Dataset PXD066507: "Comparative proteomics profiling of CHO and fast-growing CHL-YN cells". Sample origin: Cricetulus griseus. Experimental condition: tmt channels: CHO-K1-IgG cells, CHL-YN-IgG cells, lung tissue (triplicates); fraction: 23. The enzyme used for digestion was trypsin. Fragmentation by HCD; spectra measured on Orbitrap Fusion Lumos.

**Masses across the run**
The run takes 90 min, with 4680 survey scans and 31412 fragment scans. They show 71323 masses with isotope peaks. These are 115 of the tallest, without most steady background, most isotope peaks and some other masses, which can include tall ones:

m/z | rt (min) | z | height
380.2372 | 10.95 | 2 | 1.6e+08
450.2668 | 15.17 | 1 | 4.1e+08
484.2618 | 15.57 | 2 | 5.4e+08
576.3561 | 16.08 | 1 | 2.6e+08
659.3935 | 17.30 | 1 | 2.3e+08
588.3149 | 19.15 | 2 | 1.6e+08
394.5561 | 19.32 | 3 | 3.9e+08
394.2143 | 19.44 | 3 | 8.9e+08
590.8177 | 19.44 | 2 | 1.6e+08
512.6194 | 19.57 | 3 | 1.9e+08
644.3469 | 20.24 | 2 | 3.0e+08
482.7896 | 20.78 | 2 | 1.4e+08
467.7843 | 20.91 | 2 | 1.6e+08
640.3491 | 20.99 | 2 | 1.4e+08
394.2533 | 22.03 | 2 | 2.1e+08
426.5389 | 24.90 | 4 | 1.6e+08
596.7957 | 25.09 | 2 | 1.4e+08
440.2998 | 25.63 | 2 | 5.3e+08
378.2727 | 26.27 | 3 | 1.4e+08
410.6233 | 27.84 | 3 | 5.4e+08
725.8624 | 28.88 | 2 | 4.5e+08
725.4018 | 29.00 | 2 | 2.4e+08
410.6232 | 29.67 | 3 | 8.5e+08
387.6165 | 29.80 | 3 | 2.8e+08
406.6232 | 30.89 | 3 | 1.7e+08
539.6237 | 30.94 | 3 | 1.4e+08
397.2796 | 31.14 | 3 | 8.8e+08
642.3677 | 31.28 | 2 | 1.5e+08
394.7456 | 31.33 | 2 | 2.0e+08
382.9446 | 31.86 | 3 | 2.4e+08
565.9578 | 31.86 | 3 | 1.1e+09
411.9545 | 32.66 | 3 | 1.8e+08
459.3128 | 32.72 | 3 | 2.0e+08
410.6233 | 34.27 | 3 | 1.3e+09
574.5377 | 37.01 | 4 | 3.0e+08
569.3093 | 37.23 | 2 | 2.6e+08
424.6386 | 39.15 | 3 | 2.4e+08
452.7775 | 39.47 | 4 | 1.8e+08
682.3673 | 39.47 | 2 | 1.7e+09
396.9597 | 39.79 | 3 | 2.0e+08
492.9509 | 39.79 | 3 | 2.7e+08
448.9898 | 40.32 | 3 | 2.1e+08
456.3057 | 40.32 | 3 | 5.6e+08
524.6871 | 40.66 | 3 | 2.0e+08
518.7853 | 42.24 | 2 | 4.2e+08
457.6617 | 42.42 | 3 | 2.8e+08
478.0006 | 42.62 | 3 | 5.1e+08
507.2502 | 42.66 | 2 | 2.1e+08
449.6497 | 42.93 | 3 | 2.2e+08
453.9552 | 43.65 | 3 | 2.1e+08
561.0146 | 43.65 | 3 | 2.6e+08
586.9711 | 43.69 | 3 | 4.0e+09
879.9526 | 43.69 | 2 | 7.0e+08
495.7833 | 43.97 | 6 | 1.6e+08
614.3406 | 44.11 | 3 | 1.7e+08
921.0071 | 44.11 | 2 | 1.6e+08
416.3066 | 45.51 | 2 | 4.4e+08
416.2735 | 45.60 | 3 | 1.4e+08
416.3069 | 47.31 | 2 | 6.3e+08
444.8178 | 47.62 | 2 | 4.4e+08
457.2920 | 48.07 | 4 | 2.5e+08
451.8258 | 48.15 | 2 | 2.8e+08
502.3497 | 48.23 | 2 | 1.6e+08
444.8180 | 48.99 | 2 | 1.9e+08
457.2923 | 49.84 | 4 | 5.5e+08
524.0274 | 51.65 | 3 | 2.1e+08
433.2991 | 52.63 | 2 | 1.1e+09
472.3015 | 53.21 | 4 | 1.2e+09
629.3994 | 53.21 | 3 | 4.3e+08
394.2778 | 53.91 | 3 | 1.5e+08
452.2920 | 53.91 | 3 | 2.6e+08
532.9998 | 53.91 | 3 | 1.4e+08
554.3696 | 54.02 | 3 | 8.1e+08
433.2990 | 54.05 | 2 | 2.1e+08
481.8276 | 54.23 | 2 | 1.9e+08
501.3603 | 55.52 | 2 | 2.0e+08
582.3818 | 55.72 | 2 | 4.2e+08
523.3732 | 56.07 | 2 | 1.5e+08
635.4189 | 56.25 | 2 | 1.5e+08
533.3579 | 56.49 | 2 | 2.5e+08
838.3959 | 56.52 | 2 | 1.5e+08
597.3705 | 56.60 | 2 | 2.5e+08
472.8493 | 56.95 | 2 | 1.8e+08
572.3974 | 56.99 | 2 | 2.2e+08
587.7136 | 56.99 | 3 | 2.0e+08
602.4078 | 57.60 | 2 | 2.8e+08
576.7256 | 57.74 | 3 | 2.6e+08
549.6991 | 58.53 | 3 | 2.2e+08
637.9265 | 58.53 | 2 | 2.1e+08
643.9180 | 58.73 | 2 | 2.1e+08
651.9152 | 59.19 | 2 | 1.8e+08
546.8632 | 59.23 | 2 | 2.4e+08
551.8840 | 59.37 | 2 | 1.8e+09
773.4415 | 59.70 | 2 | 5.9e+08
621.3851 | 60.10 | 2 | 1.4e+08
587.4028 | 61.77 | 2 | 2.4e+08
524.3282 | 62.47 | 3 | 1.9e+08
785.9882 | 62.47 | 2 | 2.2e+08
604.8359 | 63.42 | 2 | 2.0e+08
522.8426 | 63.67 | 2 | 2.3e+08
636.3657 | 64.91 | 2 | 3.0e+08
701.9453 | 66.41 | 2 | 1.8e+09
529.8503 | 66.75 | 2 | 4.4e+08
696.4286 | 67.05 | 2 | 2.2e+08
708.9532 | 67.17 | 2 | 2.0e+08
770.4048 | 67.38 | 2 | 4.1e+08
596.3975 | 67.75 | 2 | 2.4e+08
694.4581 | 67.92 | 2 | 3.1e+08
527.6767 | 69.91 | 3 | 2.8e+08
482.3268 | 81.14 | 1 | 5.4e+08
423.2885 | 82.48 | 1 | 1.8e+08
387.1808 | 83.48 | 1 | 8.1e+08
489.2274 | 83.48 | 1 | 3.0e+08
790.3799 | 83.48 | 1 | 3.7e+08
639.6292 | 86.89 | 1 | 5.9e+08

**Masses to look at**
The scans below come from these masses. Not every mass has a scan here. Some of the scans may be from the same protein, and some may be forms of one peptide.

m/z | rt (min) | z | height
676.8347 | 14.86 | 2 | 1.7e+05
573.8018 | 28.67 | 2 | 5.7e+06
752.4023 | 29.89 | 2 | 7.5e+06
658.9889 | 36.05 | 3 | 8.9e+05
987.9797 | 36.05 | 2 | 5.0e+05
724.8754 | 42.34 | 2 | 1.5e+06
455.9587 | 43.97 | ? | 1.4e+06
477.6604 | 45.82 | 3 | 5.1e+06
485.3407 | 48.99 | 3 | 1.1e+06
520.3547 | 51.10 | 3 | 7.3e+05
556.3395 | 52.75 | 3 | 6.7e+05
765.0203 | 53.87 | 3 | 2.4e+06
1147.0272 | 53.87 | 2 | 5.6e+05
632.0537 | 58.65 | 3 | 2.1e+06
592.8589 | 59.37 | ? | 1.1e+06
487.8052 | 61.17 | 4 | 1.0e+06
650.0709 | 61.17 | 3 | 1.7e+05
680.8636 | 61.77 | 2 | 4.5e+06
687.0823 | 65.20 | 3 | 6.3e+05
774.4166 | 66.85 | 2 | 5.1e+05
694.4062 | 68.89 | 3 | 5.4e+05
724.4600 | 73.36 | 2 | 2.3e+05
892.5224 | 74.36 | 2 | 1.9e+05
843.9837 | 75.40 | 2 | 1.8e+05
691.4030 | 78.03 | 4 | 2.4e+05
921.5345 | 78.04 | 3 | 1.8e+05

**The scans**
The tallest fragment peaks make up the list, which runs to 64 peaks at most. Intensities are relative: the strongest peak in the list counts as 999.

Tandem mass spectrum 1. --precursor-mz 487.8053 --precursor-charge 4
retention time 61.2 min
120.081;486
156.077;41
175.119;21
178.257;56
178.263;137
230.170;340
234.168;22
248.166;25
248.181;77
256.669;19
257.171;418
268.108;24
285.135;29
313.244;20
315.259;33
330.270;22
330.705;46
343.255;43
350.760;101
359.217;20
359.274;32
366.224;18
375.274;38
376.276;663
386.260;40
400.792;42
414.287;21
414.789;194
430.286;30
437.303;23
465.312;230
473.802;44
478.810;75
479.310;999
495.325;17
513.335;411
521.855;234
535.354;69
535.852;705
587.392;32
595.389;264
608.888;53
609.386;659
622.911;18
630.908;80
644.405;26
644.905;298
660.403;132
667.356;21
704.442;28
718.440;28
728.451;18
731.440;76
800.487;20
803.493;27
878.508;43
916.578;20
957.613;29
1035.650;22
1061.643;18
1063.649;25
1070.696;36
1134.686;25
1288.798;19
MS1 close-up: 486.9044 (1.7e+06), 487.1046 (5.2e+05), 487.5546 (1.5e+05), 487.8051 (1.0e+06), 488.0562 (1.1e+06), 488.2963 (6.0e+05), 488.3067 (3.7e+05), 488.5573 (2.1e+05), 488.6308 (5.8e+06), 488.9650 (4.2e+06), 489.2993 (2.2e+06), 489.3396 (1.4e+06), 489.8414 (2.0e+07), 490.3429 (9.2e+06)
Peptide candidates:
- (tmt)-LK(tmt)QELFAFHK(tmt) (prob. 99%)
Labelled peaks: 376.276 is y1, 513.335 is y2, 257.171 is y2++, 660.403 is y3, 330.705 is y3++, 731.440 is y4, 366.224 is y4++, 878.508 is y5, 343.255 is b1, 350.760 is b2++, 414.789 is b3++, 957.613 is b4, 479.310 is b4++, 1070.696 is b5, 535.852 is b5++, 609.386 is b6++, 1288.798 is b7, 644.905 is b7++, 718.440 is b8++, 495.325 is y2-H2O, 315.259 is a1, 285.135 is FH internal, 728.451 is K(tmt)QEL internal, 120.081 is F immonium, 230.170 is tag ion

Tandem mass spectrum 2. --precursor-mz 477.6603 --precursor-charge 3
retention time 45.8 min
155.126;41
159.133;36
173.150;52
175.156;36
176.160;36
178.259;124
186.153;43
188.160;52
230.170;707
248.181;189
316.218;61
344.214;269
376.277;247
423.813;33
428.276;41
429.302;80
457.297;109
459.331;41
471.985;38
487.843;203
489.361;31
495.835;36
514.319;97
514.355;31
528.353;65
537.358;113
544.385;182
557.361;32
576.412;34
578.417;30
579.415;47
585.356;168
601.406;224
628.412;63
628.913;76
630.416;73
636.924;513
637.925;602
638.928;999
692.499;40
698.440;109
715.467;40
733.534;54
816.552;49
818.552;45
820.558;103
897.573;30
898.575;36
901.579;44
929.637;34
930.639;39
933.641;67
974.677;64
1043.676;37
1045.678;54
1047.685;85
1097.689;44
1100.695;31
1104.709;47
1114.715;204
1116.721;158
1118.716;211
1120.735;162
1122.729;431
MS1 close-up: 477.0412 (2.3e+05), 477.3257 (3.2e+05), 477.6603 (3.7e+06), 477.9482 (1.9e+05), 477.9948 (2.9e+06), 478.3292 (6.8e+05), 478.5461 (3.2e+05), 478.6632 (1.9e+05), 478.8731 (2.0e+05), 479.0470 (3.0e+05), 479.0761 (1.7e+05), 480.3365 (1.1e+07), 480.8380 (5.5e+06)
Peptide candidates:
- (tmt)-NLGALK(tmt)K(tmt) (prob. 99%)
Labelled peaks: 376.277 is y1, 733.534 is y2, 423.813 is y3++, 459.331 is y4++, 974.677 is y5, 487.843 is y5++, 544.385 is y6++, 344.214 is b1, 457.297 is b2, 514.319 is b3, 585.356 is b4, 698.440 is b5, 528.353 is b6++, 316.218 is a1, 429.302 is a2, 557.361 is a4, 471.985 is precursor-NH3+++, 230.170 is tag ion

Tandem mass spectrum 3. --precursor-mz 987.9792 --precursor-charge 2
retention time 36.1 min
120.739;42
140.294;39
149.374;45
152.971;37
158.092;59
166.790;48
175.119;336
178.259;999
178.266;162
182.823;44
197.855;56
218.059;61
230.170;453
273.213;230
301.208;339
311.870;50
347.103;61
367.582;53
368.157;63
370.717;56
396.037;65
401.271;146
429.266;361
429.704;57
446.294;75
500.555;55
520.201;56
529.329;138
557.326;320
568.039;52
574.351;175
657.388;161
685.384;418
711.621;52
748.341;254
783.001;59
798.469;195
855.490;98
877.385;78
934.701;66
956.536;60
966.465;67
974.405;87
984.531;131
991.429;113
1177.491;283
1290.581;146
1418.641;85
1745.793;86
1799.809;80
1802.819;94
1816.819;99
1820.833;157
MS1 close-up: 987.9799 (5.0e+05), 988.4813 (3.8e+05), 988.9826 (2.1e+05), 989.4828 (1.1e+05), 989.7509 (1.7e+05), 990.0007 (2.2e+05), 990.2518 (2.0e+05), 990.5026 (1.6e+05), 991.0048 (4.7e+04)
Peptide candidates:
- (tmt)-AQQQIGENEGC(cam)LQDR (prob. 99%)
Labelled peaks: 175.119 is y1, 748.341 is y6, 877.385 is y7, 991.429 is y8, 1177.491 is y10, 1290.581 is y11, 1418.641 is y12, 301.208 is b1, 429.266 is b2, 557.326 is b3, 685.384 is b4, 798.469 is b5, 855.490 is b6, 984.531 is b7, 158.092 is y1-NH3, 974.405 is y8-NH3, 273.213 is a1, 401.271 is a2, 529.329 is a3, 657.388 is a4, 956.536 is a7, 218.059 is GC(cam) internal, 347.103 is EGC(cam) internal, 230.170 is tag ion

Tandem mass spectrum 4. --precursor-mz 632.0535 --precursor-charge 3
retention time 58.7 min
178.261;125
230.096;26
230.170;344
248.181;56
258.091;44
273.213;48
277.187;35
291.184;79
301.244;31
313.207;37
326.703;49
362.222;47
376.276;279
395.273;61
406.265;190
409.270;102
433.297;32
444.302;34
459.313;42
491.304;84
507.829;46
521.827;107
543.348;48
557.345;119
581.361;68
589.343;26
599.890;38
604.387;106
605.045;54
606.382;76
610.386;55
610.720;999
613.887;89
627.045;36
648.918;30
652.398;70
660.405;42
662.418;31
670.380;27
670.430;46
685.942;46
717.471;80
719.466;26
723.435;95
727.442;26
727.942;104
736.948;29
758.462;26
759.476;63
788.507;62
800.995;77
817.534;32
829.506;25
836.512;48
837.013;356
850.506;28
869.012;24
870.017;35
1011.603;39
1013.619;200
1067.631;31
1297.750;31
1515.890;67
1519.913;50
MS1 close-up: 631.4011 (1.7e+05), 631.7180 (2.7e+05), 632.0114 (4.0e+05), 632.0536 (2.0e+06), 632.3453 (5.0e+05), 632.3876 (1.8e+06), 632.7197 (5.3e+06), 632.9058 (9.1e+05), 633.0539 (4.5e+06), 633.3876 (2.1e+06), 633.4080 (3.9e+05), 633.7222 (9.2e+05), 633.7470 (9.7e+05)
Peptide candidates:
- (tmt)-M(ox)FK(tmt)PQALLDK(tmt) (prob. 99%)
Labelled peaks: 376.276 is y1, 491.304 is y2, 604.387 is y3, 717.471 is y4, 788.507 is y5, 1013.619 is y7, 685.942 is y8++, 759.476 is y9++, 589.343 is b6++, 817.534 is b3-CH4SO, 610.720 is precursor-CH4SO+++, 230.170 is tag ion

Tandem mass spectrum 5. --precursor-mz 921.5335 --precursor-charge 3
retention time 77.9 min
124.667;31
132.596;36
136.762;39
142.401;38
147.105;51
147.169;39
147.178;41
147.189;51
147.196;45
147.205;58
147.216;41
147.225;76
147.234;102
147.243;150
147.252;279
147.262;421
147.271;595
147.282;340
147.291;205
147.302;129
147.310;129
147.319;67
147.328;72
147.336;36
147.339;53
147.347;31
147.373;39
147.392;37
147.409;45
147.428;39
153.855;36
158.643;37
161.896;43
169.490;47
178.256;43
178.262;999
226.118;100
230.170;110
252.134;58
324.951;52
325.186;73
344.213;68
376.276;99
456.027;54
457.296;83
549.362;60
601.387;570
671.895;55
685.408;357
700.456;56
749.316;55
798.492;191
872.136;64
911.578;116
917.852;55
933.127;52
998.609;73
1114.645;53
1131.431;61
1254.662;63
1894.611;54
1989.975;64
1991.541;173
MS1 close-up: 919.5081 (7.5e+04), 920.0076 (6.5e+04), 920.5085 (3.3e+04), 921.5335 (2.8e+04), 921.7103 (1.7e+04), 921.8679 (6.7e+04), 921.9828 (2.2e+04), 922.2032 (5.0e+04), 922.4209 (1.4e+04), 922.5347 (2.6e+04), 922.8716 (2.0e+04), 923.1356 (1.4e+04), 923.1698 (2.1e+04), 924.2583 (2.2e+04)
Peptide candidates:
- (tmt)-NLLDLLSPQPTPGPLNYVPQK(tmt) (prob. 90%)
Labelled peaks: 376.276 is y1, 601.387 is y3, 700.456 is y4, 344.213 is b1, 457.296 is b2, 685.408 is b4, 798.492 is b5, 911.578 is b6, 998.609 is b7, 252.134 is PGP internal, 325.186 is PLN internal, 230.170 is tag ion

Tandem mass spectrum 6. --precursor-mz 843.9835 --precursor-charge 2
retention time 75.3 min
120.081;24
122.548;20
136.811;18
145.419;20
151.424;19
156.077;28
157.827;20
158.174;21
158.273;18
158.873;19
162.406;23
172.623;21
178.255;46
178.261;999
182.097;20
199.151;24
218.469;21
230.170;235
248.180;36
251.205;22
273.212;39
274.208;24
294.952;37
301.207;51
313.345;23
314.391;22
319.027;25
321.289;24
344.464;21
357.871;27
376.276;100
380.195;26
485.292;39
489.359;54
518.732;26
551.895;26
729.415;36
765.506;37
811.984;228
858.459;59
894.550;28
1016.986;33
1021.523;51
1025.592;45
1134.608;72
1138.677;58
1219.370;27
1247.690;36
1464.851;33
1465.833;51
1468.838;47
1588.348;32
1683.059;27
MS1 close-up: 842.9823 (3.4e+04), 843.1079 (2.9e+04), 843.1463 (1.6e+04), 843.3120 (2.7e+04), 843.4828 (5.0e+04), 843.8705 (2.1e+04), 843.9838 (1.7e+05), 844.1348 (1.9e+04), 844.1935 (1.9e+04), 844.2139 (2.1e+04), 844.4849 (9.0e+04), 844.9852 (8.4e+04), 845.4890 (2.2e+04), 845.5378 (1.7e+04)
Peptide candidates:
- (tmt)-AM(ox)TLMEYLIK(tmt) (prob. 90%)
Labelled peaks: 376.276 is y1, 489.359 is y2, 765.506 is y4, 894.550 is y5, 1025.592 is y6, 1138.677 is y7, 301.207 is b1, 485.292 is b3-CH4SO, 729.415 is b5-CH4SO, 858.459 is b6-CH4SO, 1021.523 is b7-CH4SO, 1134.608 is b8-CH4SO, 1247.690 is b9-CH4SO, 273.212 is a1, 811.984 is precursor-CH4SO++, 230.170 is tag ion

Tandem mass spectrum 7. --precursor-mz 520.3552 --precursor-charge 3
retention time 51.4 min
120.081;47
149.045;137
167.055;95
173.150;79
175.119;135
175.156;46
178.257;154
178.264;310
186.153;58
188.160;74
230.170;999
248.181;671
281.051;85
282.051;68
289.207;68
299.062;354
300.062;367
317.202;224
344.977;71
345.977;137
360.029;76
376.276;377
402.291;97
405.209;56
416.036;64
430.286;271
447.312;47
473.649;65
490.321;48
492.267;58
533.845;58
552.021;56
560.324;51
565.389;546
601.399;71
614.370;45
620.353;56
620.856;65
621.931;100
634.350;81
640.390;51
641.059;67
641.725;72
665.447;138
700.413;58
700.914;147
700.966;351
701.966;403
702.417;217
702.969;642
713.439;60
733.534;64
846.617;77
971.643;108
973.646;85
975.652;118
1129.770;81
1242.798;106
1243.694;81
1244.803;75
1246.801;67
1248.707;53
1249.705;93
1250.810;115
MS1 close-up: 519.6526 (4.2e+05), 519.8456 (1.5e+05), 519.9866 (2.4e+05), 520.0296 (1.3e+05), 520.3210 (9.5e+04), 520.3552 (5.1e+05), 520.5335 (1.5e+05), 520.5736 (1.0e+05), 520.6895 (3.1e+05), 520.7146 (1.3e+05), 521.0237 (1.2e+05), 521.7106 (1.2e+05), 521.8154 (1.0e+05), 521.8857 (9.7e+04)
Peptide candidates:
- (tmt)-SLPSVIK(tmt)K(tmt) (prob. 99%)
Labelled peaks: 376.276 is y1, 733.534 is y2, 846.617 is y3, 1129.770 is y6, 565.389 is y6++, 621.931 is y7++, 317.202 is b1, 430.286 is b2, 614.370 is b4, 713.439 is b5, 289.207 is a1, 402.291 is a2, 230.170 is tag ion

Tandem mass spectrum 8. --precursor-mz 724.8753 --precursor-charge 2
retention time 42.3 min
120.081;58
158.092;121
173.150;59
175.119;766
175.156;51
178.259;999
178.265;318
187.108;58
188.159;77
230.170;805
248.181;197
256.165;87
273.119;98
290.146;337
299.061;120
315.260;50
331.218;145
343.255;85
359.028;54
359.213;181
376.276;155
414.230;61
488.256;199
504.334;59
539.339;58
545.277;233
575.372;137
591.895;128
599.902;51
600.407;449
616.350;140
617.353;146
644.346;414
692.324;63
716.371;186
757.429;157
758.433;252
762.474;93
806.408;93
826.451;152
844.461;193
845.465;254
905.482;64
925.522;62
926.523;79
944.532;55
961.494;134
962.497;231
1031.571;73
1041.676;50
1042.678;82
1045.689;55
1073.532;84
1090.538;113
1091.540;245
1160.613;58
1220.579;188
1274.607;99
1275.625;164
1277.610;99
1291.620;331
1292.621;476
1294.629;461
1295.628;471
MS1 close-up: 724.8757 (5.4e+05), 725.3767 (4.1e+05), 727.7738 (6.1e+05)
Peptide candidates:
- (tmt)-EEGVISVSEDR (prob. 99%)
Labelled peaks: 175.119 is y1, 290.146 is y2, 692.324 is y6, 961.494 is y9, 1090.538 is y10, 359.213 is b1, 488.256 is b2, 545.277 is b3, 644.346 is b4, 757.429 is b5, 844.461 is b6, 158.092 is y1-NH3, 273.119 is y2-NH3, 826.451 is b6-H2O, 925.522 is b7-H2O, 331.218 is a1, 616.350 is a4, 230.170 is tag ion

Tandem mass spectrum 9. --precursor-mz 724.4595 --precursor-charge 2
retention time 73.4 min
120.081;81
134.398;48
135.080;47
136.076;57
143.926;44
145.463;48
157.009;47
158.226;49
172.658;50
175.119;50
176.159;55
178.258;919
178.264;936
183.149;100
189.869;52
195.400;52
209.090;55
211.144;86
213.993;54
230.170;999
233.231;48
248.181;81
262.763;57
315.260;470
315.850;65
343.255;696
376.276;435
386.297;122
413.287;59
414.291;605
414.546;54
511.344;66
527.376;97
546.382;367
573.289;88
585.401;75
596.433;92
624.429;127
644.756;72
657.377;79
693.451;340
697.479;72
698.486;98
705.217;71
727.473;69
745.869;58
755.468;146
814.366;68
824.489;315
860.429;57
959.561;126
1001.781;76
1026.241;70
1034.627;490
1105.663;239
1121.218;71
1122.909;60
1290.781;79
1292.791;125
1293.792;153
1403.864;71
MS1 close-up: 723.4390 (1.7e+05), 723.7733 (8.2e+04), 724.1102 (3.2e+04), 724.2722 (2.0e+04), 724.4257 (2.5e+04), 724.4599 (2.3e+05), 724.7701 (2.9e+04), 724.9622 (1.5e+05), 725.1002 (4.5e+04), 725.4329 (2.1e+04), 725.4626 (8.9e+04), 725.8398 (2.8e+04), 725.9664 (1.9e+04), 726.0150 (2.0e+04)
Peptide candidates:
- (tmt)-LAPIMFGIK(tmt) (prob. 99%)
Labelled peaks: 376.276 is y1, 546.382 is y3, 693.451 is y4, 824.489 is y5, 1034.627 is y7, 1105.663 is y8, 343.255 is b1, 414.291 is b2, 511.344 is b3, 624.429 is b4, 755.468 is b5, 959.561 is b7, 315.260 is a1, 386.297 is a2, 596.433 is a4, 727.473 is a5, 183.149 is PI-CO internal, 211.144 is PI internal, 120.081 is F immonium, 230.170 is tag ion

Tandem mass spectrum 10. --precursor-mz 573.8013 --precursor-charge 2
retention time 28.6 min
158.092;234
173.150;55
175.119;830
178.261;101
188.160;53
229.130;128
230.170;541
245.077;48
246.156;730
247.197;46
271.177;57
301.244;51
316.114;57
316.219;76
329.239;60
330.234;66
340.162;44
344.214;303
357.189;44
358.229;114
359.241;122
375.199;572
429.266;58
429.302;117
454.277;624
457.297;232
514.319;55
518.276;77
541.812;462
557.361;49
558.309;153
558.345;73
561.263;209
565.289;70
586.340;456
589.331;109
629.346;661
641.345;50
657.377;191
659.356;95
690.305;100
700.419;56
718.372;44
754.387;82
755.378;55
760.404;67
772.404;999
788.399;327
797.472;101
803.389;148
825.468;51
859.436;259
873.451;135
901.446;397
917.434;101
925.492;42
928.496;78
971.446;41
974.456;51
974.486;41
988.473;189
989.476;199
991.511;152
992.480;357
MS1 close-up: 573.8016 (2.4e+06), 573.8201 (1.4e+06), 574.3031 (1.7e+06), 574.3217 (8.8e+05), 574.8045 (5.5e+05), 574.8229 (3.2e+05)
Peptide candidates:
- (tmt)-NLEADEAR (prob. 99%)
Labelled peaks: 175.119 is y1, 246.156 is y2, 375.199 is y3, 561.263 is y5, 690.305 is y6, 803.389 is y7, 344.214 is b1, 457.297 is b2, 586.340 is b3, 657.377 is b4, 772.404 is b5, 901.446 is b6, 158.092 is y1-NH3, 229.130 is y2-NH3, 357.189 is y3-H2O, 754.387 is b5-H2O, 755.378 is b5-NH3, 316.219 is a1, 429.302 is a2, 558.345 is a3, 873.451 is a6, 565.289 is precursor-NH3++, 245.077 is DE internal, 316.114 is EAD internal, 230.170 is tag ion
Another precursor seems to contribute: (tmt)-VGQDPVM(ox)R [z=2] - 514.319 is b3, 518.276 is y4, 629.346 is b4, 825.468 is b6

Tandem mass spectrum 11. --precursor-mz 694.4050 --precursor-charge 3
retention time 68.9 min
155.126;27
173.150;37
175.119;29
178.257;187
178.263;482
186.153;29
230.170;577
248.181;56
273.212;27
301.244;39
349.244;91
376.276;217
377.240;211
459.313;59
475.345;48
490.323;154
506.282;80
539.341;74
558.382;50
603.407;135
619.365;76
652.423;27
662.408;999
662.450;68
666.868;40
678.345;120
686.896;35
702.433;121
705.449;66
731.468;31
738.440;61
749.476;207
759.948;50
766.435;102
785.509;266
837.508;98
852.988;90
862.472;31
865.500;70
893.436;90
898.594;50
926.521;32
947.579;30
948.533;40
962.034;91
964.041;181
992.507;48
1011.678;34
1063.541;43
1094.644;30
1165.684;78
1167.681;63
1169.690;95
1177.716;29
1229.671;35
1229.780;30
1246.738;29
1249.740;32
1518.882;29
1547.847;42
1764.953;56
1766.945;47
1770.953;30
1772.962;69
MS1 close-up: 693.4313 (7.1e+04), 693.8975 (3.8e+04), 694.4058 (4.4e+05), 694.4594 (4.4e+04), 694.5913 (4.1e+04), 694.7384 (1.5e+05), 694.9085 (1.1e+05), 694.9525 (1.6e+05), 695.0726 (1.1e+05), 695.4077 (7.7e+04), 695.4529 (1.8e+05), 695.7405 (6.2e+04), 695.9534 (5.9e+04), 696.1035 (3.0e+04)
Peptide candidates:
- (tmt)-FWDASGVALRPLYK(tmt) (prob. 99%)
Labelled peaks: 376.276 is y1, 539.341 is y2, 652.423 is y3, 749.476 is y4, 702.433 is y11++, 1518.882 is y12, 759.948 is y12++, 852.988 is y13++, 377.240 is b1, 678.345 is b3, 893.436 is b6, 992.507 is b7, 1063.541 is b8, 666.868 is b10++, 731.468 is y4-H2O, 349.244 is a1, 230.170 is tag ion

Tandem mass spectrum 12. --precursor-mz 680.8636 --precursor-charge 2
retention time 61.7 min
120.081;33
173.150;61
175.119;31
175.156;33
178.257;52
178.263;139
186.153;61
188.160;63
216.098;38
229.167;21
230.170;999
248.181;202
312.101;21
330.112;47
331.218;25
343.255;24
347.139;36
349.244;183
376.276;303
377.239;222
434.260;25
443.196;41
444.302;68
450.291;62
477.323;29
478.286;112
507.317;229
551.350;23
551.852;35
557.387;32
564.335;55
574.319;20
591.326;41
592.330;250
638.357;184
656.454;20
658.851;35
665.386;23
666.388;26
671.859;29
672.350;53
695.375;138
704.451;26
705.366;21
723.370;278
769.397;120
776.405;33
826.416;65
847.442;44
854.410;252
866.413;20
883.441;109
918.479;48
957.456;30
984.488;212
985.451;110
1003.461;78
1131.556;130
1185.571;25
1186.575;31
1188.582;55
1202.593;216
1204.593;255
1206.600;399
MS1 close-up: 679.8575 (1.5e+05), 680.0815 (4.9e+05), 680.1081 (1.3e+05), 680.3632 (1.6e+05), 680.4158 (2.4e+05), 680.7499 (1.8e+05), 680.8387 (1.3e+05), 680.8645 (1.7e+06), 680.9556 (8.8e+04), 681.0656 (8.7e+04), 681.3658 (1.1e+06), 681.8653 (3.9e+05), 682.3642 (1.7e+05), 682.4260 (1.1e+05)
Peptide candidates:
- (tmt)-FTNMMMK(tmt) (prob. 99%)
Labelled peaks: 376.276 is y1, 507.317 is y2, 638.357 is y3, 769.397 is y4, 883.441 is y5, 984.488 is y6, 377.239 is b1, 478.286 is b2, 592.330 is b3, 723.370 is b4, 854.410 is b5, 985.451 is b6, 866.413 is y5-NH3, 574.319 is b3-H2O, 705.366 is b4-H2O, 349.244 is a1, 450.291 is a2, 564.335 is a3, 695.375 is a4, 826.416 is a5, 957.456 is a6, 671.859 is precursor-H2O++, 672.350 is precursor-NH3++, 216.098 is TN internal, 347.139 is TNM internal, 120.081 is F immonium, 230.170 is tag ion

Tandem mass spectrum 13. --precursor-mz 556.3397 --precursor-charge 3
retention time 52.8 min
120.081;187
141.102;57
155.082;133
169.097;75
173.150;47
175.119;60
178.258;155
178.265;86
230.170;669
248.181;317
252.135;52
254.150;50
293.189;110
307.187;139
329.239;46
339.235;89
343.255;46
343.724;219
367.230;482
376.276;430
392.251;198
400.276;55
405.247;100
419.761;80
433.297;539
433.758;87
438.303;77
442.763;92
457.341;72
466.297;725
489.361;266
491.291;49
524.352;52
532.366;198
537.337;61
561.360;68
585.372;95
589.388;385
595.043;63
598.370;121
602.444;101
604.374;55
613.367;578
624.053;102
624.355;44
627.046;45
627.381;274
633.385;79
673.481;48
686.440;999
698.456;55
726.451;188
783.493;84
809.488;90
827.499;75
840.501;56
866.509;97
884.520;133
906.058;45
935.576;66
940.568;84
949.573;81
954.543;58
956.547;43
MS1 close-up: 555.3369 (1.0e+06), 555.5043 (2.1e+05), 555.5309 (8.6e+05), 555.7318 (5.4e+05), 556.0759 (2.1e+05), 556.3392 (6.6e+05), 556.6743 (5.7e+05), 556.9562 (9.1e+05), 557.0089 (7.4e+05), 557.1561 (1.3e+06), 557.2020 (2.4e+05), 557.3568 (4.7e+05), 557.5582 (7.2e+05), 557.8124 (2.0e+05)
Peptide candidates:
- (tmt)-HVFLTGPPGVGK(tmt) (prob. 99%)
Labelled peaks: 376.276 is y1, 433.297 is y2, 532.366 is y3, 589.388 is y4, 686.440 is y5, 343.724 is y5++, 783.493 is y6, 392.251 is y6++, 367.230 is b1, 466.297 is b2, 613.367 is b3, 307.187 is b3++, 726.451 is b4, 827.499 is b5, 884.520 is b6, 442.763 is b6++, 491.291 is b7++, 809.488 is b5-H2O, 405.247 is b5-H2O++, 866.509 is b6-H2O, 433.758 is b6-H2O++, 339.235 is a1, 438.303 is a2, 585.372 is a3, 698.456 is a4, 155.082 is GP internal, 252.135 is GPP internal, 254.150 is PGV internal, 120.081 is F immonium, 230.170 is tag ion

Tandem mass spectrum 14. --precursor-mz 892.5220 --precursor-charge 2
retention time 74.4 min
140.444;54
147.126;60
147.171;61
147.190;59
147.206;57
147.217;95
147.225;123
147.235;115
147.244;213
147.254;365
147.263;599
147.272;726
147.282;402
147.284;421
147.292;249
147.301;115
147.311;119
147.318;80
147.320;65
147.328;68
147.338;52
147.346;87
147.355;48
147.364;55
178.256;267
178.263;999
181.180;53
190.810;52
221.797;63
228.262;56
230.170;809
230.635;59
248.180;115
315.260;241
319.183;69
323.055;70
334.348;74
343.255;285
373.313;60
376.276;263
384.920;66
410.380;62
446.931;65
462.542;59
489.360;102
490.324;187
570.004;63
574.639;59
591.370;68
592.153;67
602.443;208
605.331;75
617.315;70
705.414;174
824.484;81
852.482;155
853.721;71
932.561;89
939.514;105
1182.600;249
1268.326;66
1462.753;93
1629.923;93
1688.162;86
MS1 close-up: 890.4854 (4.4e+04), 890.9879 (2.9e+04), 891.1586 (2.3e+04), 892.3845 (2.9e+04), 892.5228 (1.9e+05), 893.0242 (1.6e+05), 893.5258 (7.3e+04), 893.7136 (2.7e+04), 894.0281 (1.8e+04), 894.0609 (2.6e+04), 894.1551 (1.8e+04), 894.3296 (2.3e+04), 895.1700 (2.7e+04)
Peptide candidates:
- (tmt)-LFTNFSGADLLK(tmt) (prob. 99%)
Labelled peaks: 376.276 is y1, 489.360 is y2, 602.443 is y3, 932.561 is y7, 343.255 is b1, 490.324 is b2, 591.370 is b3, 705.414 is b4, 852.482 is b5, 939.514 is b6, 1182.600 is b9, 315.260 is a1, 824.484 is a5, 230.170 is tag ion

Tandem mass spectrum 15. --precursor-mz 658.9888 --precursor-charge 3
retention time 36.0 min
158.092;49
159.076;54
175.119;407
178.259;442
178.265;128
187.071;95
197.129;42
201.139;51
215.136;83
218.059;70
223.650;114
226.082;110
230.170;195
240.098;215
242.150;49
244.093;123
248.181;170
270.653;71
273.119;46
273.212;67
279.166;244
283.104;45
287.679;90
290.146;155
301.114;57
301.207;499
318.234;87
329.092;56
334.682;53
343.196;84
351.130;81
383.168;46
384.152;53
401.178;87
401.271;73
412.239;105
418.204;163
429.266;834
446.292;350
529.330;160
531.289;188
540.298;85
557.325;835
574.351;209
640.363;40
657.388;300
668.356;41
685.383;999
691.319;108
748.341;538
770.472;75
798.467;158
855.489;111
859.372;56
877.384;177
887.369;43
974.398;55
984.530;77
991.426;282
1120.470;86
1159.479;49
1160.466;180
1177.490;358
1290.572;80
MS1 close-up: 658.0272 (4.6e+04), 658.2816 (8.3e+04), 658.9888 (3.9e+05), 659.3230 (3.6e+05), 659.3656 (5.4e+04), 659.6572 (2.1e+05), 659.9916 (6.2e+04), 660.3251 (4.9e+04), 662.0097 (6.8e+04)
The same neutral mass as scan 3, in a different charge state and at about the same time. Shared peaks include scan 3's b6, b7, y1, y6, y7, y8, y10 and y11.
Peptide candidates:
- (tmt)-AQQQIGENEGC(cam)LQDR (prob. 99%)
Labelled peaks: 175.119 is y1, 290.146 is y2, 418.204 is y3, 531.289 is y4, 691.319 is y5, 748.341 is y6, 877.384 is y7, 991.426 is y8, 1120.470 is y9, 1177.490 is y10, 1290.572 is y11, 301.207 is b1, 429.266 is b2, 557.325 is b3, 685.383 is b4, 798.467 is b5, 855.489 is b6, 984.530 is b7, 158.092 is y1-NH3, 273.119 is y2-NH3, 401.178 is y3-NH3, 859.372 is y7-H2O, 974.398 is y8-NH3, 1159.479 is y10-H2O, 1160.466 is y10-NH3, 412.239 is b2-NH3, 540.298 is b3-NH3, 668.356 is b4-NH3, 273.212 is a1, 401.271 is a2, 529.330 is a3, 657.388 is a4, 770.472 is a5, 159.076 is GE-CO internal, 187.071 is GE internal, 218.059 is GC(cam) internal, 226.082 is EN-H2O internal, 242.150 is QI internal, 244.093 is EN internal, 283.104 is GEN-H2O internal, 301.114 is GEN internal, 230.170 is tag ion

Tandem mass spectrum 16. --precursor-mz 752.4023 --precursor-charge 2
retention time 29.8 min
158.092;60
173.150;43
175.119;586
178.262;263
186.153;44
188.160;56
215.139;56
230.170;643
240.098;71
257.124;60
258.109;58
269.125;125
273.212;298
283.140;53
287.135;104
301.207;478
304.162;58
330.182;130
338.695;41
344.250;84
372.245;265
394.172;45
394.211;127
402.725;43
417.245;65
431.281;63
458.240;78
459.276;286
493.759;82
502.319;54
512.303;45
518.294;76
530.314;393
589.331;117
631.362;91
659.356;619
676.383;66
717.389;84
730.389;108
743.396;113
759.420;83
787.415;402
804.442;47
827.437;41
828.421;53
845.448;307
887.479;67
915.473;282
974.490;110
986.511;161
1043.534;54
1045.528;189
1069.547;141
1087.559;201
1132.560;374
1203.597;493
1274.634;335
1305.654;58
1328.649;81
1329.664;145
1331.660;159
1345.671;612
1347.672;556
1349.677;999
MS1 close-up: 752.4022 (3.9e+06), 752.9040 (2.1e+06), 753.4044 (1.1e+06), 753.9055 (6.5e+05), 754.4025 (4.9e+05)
Peptide candidates:
- (tmt)-AASAEQQATIER (prob. 99%)
Labelled peaks: 175.119 is y1, 304.162 is y2, 417.245 is y3, 518.294 is y4, 589.331 is y5, 717.389 is y6, 845.448 is y7, 974.490 is y8, 1045.528 is y9, 1132.560 is y10, 1203.597 is y11, 301.207 is b1, 372.245 is b2, 459.276 is b3, 530.314 is b4, 659.356 is b5, 787.415 is b6, 915.473 is b7, 986.511 is b8, 1087.559 is b9, 158.092 is y1-NH3, 287.135 is y2-NH3, 827.437 is y7-H2O, 828.421 is y7-NH3, 512.303 is b4-H2O, 1069.547 is b9-H2O, 273.212 is a1, 344.250 is a2, 431.281 is a3, 502.319 is a4, 631.362 is a5, 759.420 is a6, 887.479 is a7, 743.396 is precursor-H2O++, 215.139 is TI internal, 240.098 is EQ-H2O internal, 257.124 is QQ internal, 258.109 is EQ internal, 230.170 is tag ion

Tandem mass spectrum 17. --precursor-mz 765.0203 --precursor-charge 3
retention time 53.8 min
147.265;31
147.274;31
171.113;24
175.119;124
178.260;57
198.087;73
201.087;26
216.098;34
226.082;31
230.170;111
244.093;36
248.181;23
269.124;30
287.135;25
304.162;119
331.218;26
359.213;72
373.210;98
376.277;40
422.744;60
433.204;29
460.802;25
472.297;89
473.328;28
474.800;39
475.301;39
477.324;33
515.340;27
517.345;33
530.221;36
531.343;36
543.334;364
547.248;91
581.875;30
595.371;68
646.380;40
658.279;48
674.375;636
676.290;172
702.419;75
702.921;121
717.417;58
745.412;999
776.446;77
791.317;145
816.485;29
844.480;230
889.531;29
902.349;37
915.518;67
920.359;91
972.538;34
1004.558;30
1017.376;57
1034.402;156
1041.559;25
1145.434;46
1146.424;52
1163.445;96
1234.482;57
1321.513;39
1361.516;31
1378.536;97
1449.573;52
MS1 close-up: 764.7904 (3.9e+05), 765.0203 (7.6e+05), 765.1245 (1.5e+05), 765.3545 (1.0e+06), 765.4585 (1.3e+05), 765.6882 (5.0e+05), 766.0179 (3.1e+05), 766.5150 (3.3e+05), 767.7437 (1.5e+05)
Peptide candidates:
- (tmt)-ELAMAVAGSAENEDENEER (prob. 99%)
Labelled peaks: 175.119 is y1, 304.162 is y2, 433.204 is y3, 547.248 is y4, 676.290 is y5, 791.317 is y6, 920.359 is y7, 1034.402 is y8, 1163.445 is y9, 1234.482 is y10, 1321.513 is y11, 1378.536 is y12, 1449.573 is y13, 359.213 is b1, 472.297 is b2, 543.334 is b3, 674.375 is b4, 745.412 is b5, 844.480 is b6, 915.518 is b7, 972.538 is b8, 287.135 is y2-NH3, 530.221 is y4-NH3, 658.279 is y5-H2O, 902.349 is y7-H2O, 1017.376 is y8-NH3, 1145.434 is y9-H2O, 1146.424 is y9-NH3, 1361.516 is y12-NH3, 1041.559 is b9-H2O, 331.218 is a1, 515.340 is a3, 646.380 is a4, 717.417 is a5, 816.485 is a6, 171.113 is AV internal, 198.087 is AGS-H2O internal, 201.087 is AE internal, 216.098 is AGS internal, 226.082 is EN-H2O internal, 244.093 is EN internal, 230.170 is tag ion

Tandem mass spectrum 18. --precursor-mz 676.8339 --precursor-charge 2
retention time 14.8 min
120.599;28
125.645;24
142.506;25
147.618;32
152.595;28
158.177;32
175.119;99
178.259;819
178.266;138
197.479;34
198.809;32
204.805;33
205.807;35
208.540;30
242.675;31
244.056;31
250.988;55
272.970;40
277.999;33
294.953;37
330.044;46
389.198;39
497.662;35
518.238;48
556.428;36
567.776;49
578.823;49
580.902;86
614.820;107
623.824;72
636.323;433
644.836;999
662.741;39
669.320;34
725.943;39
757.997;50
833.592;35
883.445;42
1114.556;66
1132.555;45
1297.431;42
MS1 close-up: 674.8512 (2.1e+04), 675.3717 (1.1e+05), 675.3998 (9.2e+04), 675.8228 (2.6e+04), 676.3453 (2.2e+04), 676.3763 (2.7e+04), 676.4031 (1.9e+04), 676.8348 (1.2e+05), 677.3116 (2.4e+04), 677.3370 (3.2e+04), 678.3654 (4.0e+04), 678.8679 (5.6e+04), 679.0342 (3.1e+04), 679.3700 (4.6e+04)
Peptide candidates: unidentified

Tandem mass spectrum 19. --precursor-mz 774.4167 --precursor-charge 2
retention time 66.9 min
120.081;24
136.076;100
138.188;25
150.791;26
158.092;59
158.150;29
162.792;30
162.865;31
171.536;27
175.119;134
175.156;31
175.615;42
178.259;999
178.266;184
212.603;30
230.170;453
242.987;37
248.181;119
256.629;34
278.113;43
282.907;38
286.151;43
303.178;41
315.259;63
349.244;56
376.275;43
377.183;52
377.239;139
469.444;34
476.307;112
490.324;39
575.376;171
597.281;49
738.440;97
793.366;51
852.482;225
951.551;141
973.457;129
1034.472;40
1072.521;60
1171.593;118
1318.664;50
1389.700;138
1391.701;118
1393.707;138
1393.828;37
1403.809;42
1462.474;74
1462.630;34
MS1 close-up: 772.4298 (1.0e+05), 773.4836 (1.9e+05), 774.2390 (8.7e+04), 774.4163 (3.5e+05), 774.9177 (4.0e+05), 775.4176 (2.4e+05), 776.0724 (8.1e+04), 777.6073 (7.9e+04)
Peptide candidates:
- (tmt)-FVVYNVYMAGR (prob. 99%)
Labelled peaks: 175.119 is y1, 303.178 is y3, 597.281 is y5, 973.457 is y8, 1072.521 is y9, 1171.593 is y10, 377.239 is b1, 476.307 is b2, 575.376 is b3, 738.440 is b4, 852.482 is b5, 951.551 is b6, 158.092 is y1-NH3, 286.151 is y3-NH3, 793.366 is y7-NH3, 349.244 is a1, 377.183 is VYN internal, 120.081 is F immonium, 136.076 is Y immonium, 230.170 is tag ion

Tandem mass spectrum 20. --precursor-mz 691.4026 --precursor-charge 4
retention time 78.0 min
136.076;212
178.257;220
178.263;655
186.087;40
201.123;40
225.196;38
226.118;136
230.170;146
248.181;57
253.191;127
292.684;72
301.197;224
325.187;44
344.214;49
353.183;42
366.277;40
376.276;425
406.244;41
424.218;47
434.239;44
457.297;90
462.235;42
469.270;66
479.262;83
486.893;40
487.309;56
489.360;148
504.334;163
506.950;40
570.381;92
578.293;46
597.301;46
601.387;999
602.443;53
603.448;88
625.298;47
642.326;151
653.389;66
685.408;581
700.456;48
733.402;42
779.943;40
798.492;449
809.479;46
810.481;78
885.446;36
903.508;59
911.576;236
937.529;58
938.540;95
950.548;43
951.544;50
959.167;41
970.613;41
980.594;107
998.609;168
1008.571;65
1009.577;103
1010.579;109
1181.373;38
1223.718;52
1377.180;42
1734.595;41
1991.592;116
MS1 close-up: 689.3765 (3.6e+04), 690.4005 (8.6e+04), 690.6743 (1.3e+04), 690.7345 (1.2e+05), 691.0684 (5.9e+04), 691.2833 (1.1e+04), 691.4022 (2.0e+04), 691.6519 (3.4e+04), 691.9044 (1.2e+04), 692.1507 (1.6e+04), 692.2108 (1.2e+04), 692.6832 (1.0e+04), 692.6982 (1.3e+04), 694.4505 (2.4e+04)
The same neutral mass as scan 5, in a different charge state and at about the same time. The peaks in common include that scan's b2, b4, b5, b6, b7, y1, y3 and y4.
Peptide candidates:
- (tmt)-NLLDLLSPQPTPGPLNYVPQK(tmt) (prob. 99%)
Labelled peaks: 376.276 is y1, 504.334 is y2, 601.387 is y3, 301.197 is y3++, 700.456 is y4, 344.214 is b1, 457.297 is b2, 570.381 is b3, 685.408 is b4, 798.492 is b5, 911.576 is b6, 998.609 is b7, 1223.718 is b9, 487.309 is y2-NH3, 292.684 is y3-NH3++, 980.594 is b7-H2O, 970.613 is a7, 201.123 is LS internal, 226.118 is PQ internal, 325.187 is PLN internal, 353.183 is PTPG internal, 424.218 is PQPT internal, 479.262 is PGPLN internal, 578.293 is PQPTPG internal, 642.326 is PGPLNY internal, 136.076 is Y immonium, 230.170 is tag ion
Another precursor seems to contribute: (tmt)-YFLVGAGAIGC(cam)ELLK(tmt) [z=3] - 489.360 is y2, 602.443 is y3, 653.389 is b3, 809.479 is b5, 937.529 is b7, 1008.571 is b8

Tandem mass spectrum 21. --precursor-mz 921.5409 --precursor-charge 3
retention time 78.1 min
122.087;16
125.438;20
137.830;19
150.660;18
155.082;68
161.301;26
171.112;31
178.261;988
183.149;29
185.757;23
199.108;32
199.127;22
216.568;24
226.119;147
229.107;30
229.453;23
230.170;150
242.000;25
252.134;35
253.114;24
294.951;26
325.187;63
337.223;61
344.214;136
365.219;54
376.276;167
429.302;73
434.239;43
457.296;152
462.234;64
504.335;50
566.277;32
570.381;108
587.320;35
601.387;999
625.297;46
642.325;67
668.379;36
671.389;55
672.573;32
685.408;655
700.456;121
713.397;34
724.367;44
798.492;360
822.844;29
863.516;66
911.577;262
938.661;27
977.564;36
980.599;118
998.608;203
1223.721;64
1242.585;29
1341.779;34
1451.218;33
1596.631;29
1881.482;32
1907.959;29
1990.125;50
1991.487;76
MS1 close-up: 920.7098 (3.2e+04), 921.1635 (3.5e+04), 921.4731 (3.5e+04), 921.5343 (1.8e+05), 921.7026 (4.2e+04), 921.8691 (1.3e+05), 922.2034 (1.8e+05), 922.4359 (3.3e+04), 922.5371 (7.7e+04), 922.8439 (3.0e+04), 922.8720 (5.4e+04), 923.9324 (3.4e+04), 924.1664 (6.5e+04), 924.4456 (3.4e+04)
Same neutral mass as scan 20, at another charge and at about the same time. Recurring here: scan 20's b5, b6, b7, b9, y1, y2, y3 and y4.
Peptide candidates:
- (tmt)-NLLDLLSPQPTPGPLNYVPQK(tmt) (prob. 90%)
Labelled peaks: 376.276 is y1, 504.335 is y2, 601.387 is y3, 700.456 is y4, 863.516 is y5, 977.564 is y6, 1341.779 is y10, 671.389 is y10++, 344.214 is b1, 457.296 is b2, 570.381 is b3, 685.408 is b4, 798.492 is b5, 911.577 is b6, 998.608 is b7, 1223.721 is b9, 713.397 is y11-NH3++, 668.379 is b4-NH3, 980.599 is b7-H2O, 429.302 is a2, 155.082 is PG internal, 171.112 is PT-CO internal, 199.108 is PT internal, 226.119 is PQ internal, 252.134 is PGP internal, 325.187 is PLN internal, 365.219 is PGPL internal, 587.320 is PLNYV internal, 642.325 is PGPLNY internal, 230.170 is tag ion

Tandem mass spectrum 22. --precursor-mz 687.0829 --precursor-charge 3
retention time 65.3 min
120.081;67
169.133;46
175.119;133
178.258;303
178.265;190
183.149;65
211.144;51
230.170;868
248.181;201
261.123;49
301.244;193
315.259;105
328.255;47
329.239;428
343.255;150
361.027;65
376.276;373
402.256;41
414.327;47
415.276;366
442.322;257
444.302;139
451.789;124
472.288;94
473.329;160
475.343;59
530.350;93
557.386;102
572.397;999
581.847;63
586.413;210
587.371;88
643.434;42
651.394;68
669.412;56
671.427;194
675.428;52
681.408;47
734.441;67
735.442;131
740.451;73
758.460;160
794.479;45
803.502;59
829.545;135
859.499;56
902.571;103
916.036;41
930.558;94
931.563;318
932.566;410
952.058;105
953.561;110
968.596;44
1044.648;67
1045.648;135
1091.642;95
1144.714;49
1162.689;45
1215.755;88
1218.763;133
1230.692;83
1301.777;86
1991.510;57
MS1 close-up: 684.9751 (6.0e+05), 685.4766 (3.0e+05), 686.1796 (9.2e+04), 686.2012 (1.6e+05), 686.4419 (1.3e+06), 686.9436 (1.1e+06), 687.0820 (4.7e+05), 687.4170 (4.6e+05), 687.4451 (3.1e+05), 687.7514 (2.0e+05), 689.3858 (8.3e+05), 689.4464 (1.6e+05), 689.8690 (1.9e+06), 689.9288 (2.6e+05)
Peptide candidates:
- (tmt)-LTLNSPIFDK(tmt)PLSR (prob. 99%)
Labelled peaks: 175.119 is y1, 472.288 is y4, 829.545 is y5, 415.276 is y5++, 1091.642 is y7, 1301.777 is y9, 651.394 is y9++, 343.255 is b1, 444.302 is b2, 557.386 is b3, 671.427 is b4, 758.460 is b5, 968.596 is b7, 1230.692 is b9, 794.479 is b10++, 740.451 is b5-H2O, 315.259 is a1, 643.434 is a4, 681.408 is precursor-NH3+++, 120.081 is F immonium, 230.170 is tag ion
Another precursor seems to contribute: (tmt)-VLPVFGGPK(tmt) [z=2] - 376.276 is y1, 442.322 is b2, 473.329 is y2, 530.350 is y3, 587.371 is y4, 734.441 is y5, 930.558 is y7

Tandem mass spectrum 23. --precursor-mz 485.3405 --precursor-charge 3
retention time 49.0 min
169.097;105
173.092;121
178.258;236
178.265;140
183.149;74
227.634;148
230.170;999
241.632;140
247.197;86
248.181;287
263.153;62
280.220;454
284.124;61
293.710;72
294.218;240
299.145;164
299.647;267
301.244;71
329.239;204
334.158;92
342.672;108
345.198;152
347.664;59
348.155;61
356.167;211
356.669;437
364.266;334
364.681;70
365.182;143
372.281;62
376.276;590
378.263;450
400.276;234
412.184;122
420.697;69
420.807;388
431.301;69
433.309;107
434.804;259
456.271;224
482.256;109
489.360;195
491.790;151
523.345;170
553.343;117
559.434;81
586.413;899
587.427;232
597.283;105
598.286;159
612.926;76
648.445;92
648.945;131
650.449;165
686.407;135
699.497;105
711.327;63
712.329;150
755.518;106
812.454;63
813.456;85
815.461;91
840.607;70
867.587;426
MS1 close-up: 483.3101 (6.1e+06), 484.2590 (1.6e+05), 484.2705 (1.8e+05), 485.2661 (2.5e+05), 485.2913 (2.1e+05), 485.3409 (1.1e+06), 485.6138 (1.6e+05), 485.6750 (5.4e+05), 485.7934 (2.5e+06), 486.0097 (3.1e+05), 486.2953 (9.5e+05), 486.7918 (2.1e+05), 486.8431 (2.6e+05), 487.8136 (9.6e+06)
Peptide candidates:
- (tmt)-K(tmt)PALPLK(tmt) (prob. 95%)
Labelled peaks: 376.276 is y1, 489.360 is y2, 586.413 is y3, 293.710 is y3++, 699.497 is y4, 867.587 is y6, 587.427 is b1, 294.218 is b1++, 755.518 is b3, 378.263 is b3++, 434.804 is b4++, 559.434 is a1, 230.170 is tag ion

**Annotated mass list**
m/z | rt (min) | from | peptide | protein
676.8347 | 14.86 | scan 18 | unknown | -
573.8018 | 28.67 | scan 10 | (tmt)-NLEADEAR | Llgl1
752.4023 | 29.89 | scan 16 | (tmt)-AASAEQQATIER | Mrps7
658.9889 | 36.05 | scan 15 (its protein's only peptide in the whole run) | (tmt)-AQQQIGENEGC(cam)LQDR | Ankle2 (rests on one peptide)
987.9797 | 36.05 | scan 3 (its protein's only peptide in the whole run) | (tmt)-AQQQIGENEGC(cam)LQDR | Ankle2 (rests on one peptide)
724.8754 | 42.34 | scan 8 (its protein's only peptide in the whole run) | (tmt)-EEGVISVSEDR | Wdfy2 (rests on one peptide)
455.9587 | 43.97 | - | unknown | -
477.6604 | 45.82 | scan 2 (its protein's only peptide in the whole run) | (tmt)-NLGALK(tmt)K(tmt) | Tbl2 (rests on one peptide)
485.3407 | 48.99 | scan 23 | (tmt)-K(tmt)PALPLK(tmt) | Ctdspl2
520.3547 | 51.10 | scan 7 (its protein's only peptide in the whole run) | (tmt)-SLPSVIK(tmt)K(tmt) | Gamma-interferon-inducible lysosomal thiol reductase (G3H4A9) (rests on one peptide)
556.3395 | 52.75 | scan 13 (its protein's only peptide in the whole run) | (tmt)-HVFLTGPPGVGK(tmt) | Ntpcr (rests on one peptide)
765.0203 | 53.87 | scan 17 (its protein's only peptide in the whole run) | (tmt)-ELAMAVAGSAENEDENEER | Peptidylprolyl isomerase domain and WD repeat-containing protein 1 (A0A061IJQ1) (rests on one peptide)
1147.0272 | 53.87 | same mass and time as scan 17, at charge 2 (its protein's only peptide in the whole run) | (tmt)-ELAMAVAGSAENEDENEER | Peptidylprolyl isomerase domain and WD repeat-containing protein 1 (A0A061IJQ1) (rests on one peptide)
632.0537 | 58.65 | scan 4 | (tmt)-M(ox)FK(tmt)PQALLDK(tmt) | Fermt2
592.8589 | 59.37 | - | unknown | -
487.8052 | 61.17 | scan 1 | (tmt)-LK(tmt)QELFAFHK(tmt) | Llgl1
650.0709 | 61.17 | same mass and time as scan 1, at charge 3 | (tmt)-LK(tmt)QELFAFHK(tmt) | Llgl1
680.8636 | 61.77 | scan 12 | (tmt)-FTNMMMK(tmt) | Mrps7
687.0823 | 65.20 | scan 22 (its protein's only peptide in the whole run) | (tmt)-LTLNSPIFDK(tmt)PLSR | Cyclin-dependent kinase 16 (A0A061HYE8) (rests on one peptide)
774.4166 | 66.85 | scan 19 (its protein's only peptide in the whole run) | (tmt)-FVVYNVYMAGR | Snx27 (rests on one peptide)
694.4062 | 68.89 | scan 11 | (tmt)-FWDASGVALRPLYK(tmt) | Llgl1
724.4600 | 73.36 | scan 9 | (tmt)-LAPIMFGIK(tmt) | GNE
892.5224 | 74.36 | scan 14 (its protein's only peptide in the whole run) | (tmt)-LFTNFSGADLLK(tmt) | Tfcp2 (rests on one peptide)
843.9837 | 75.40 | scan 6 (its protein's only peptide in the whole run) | (tmt)-AM(ox)TLMEYLIK(tmt) | Splicing factor U2AF subunit (G3HYI7) (rests on one peptide)
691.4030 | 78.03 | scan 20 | (tmt)-NLLDLLSPQPTPGPLNYVPQK(tmt) | ADP-ribosylation factor-binding protein GGA2 isoform X4 (A0A8C2MHD1)
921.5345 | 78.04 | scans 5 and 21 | (tmt)-NLLDLLSPQPTPGPLNYVPQK(tmt) | ADP-ribosylation factor-binding protein GGA2 isoform X4 (A0A8C2MHD1)

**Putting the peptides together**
- Scans 1, 10 and 11: 3 peptides of Lethal(2) giant larvae protein homolog 1 (Llgl1, A0A8C2LPP6). These scans cover residues 18-27, 458-471 and 1049-1056 of its 1063 residues.
- Scans 12 and 16: 2 peptides of Small ribosomal subunit protein uS7m (Mrps7, A0A8C2MSR5). These scans cover residues 94-100 and 128-139 of its 242 residues.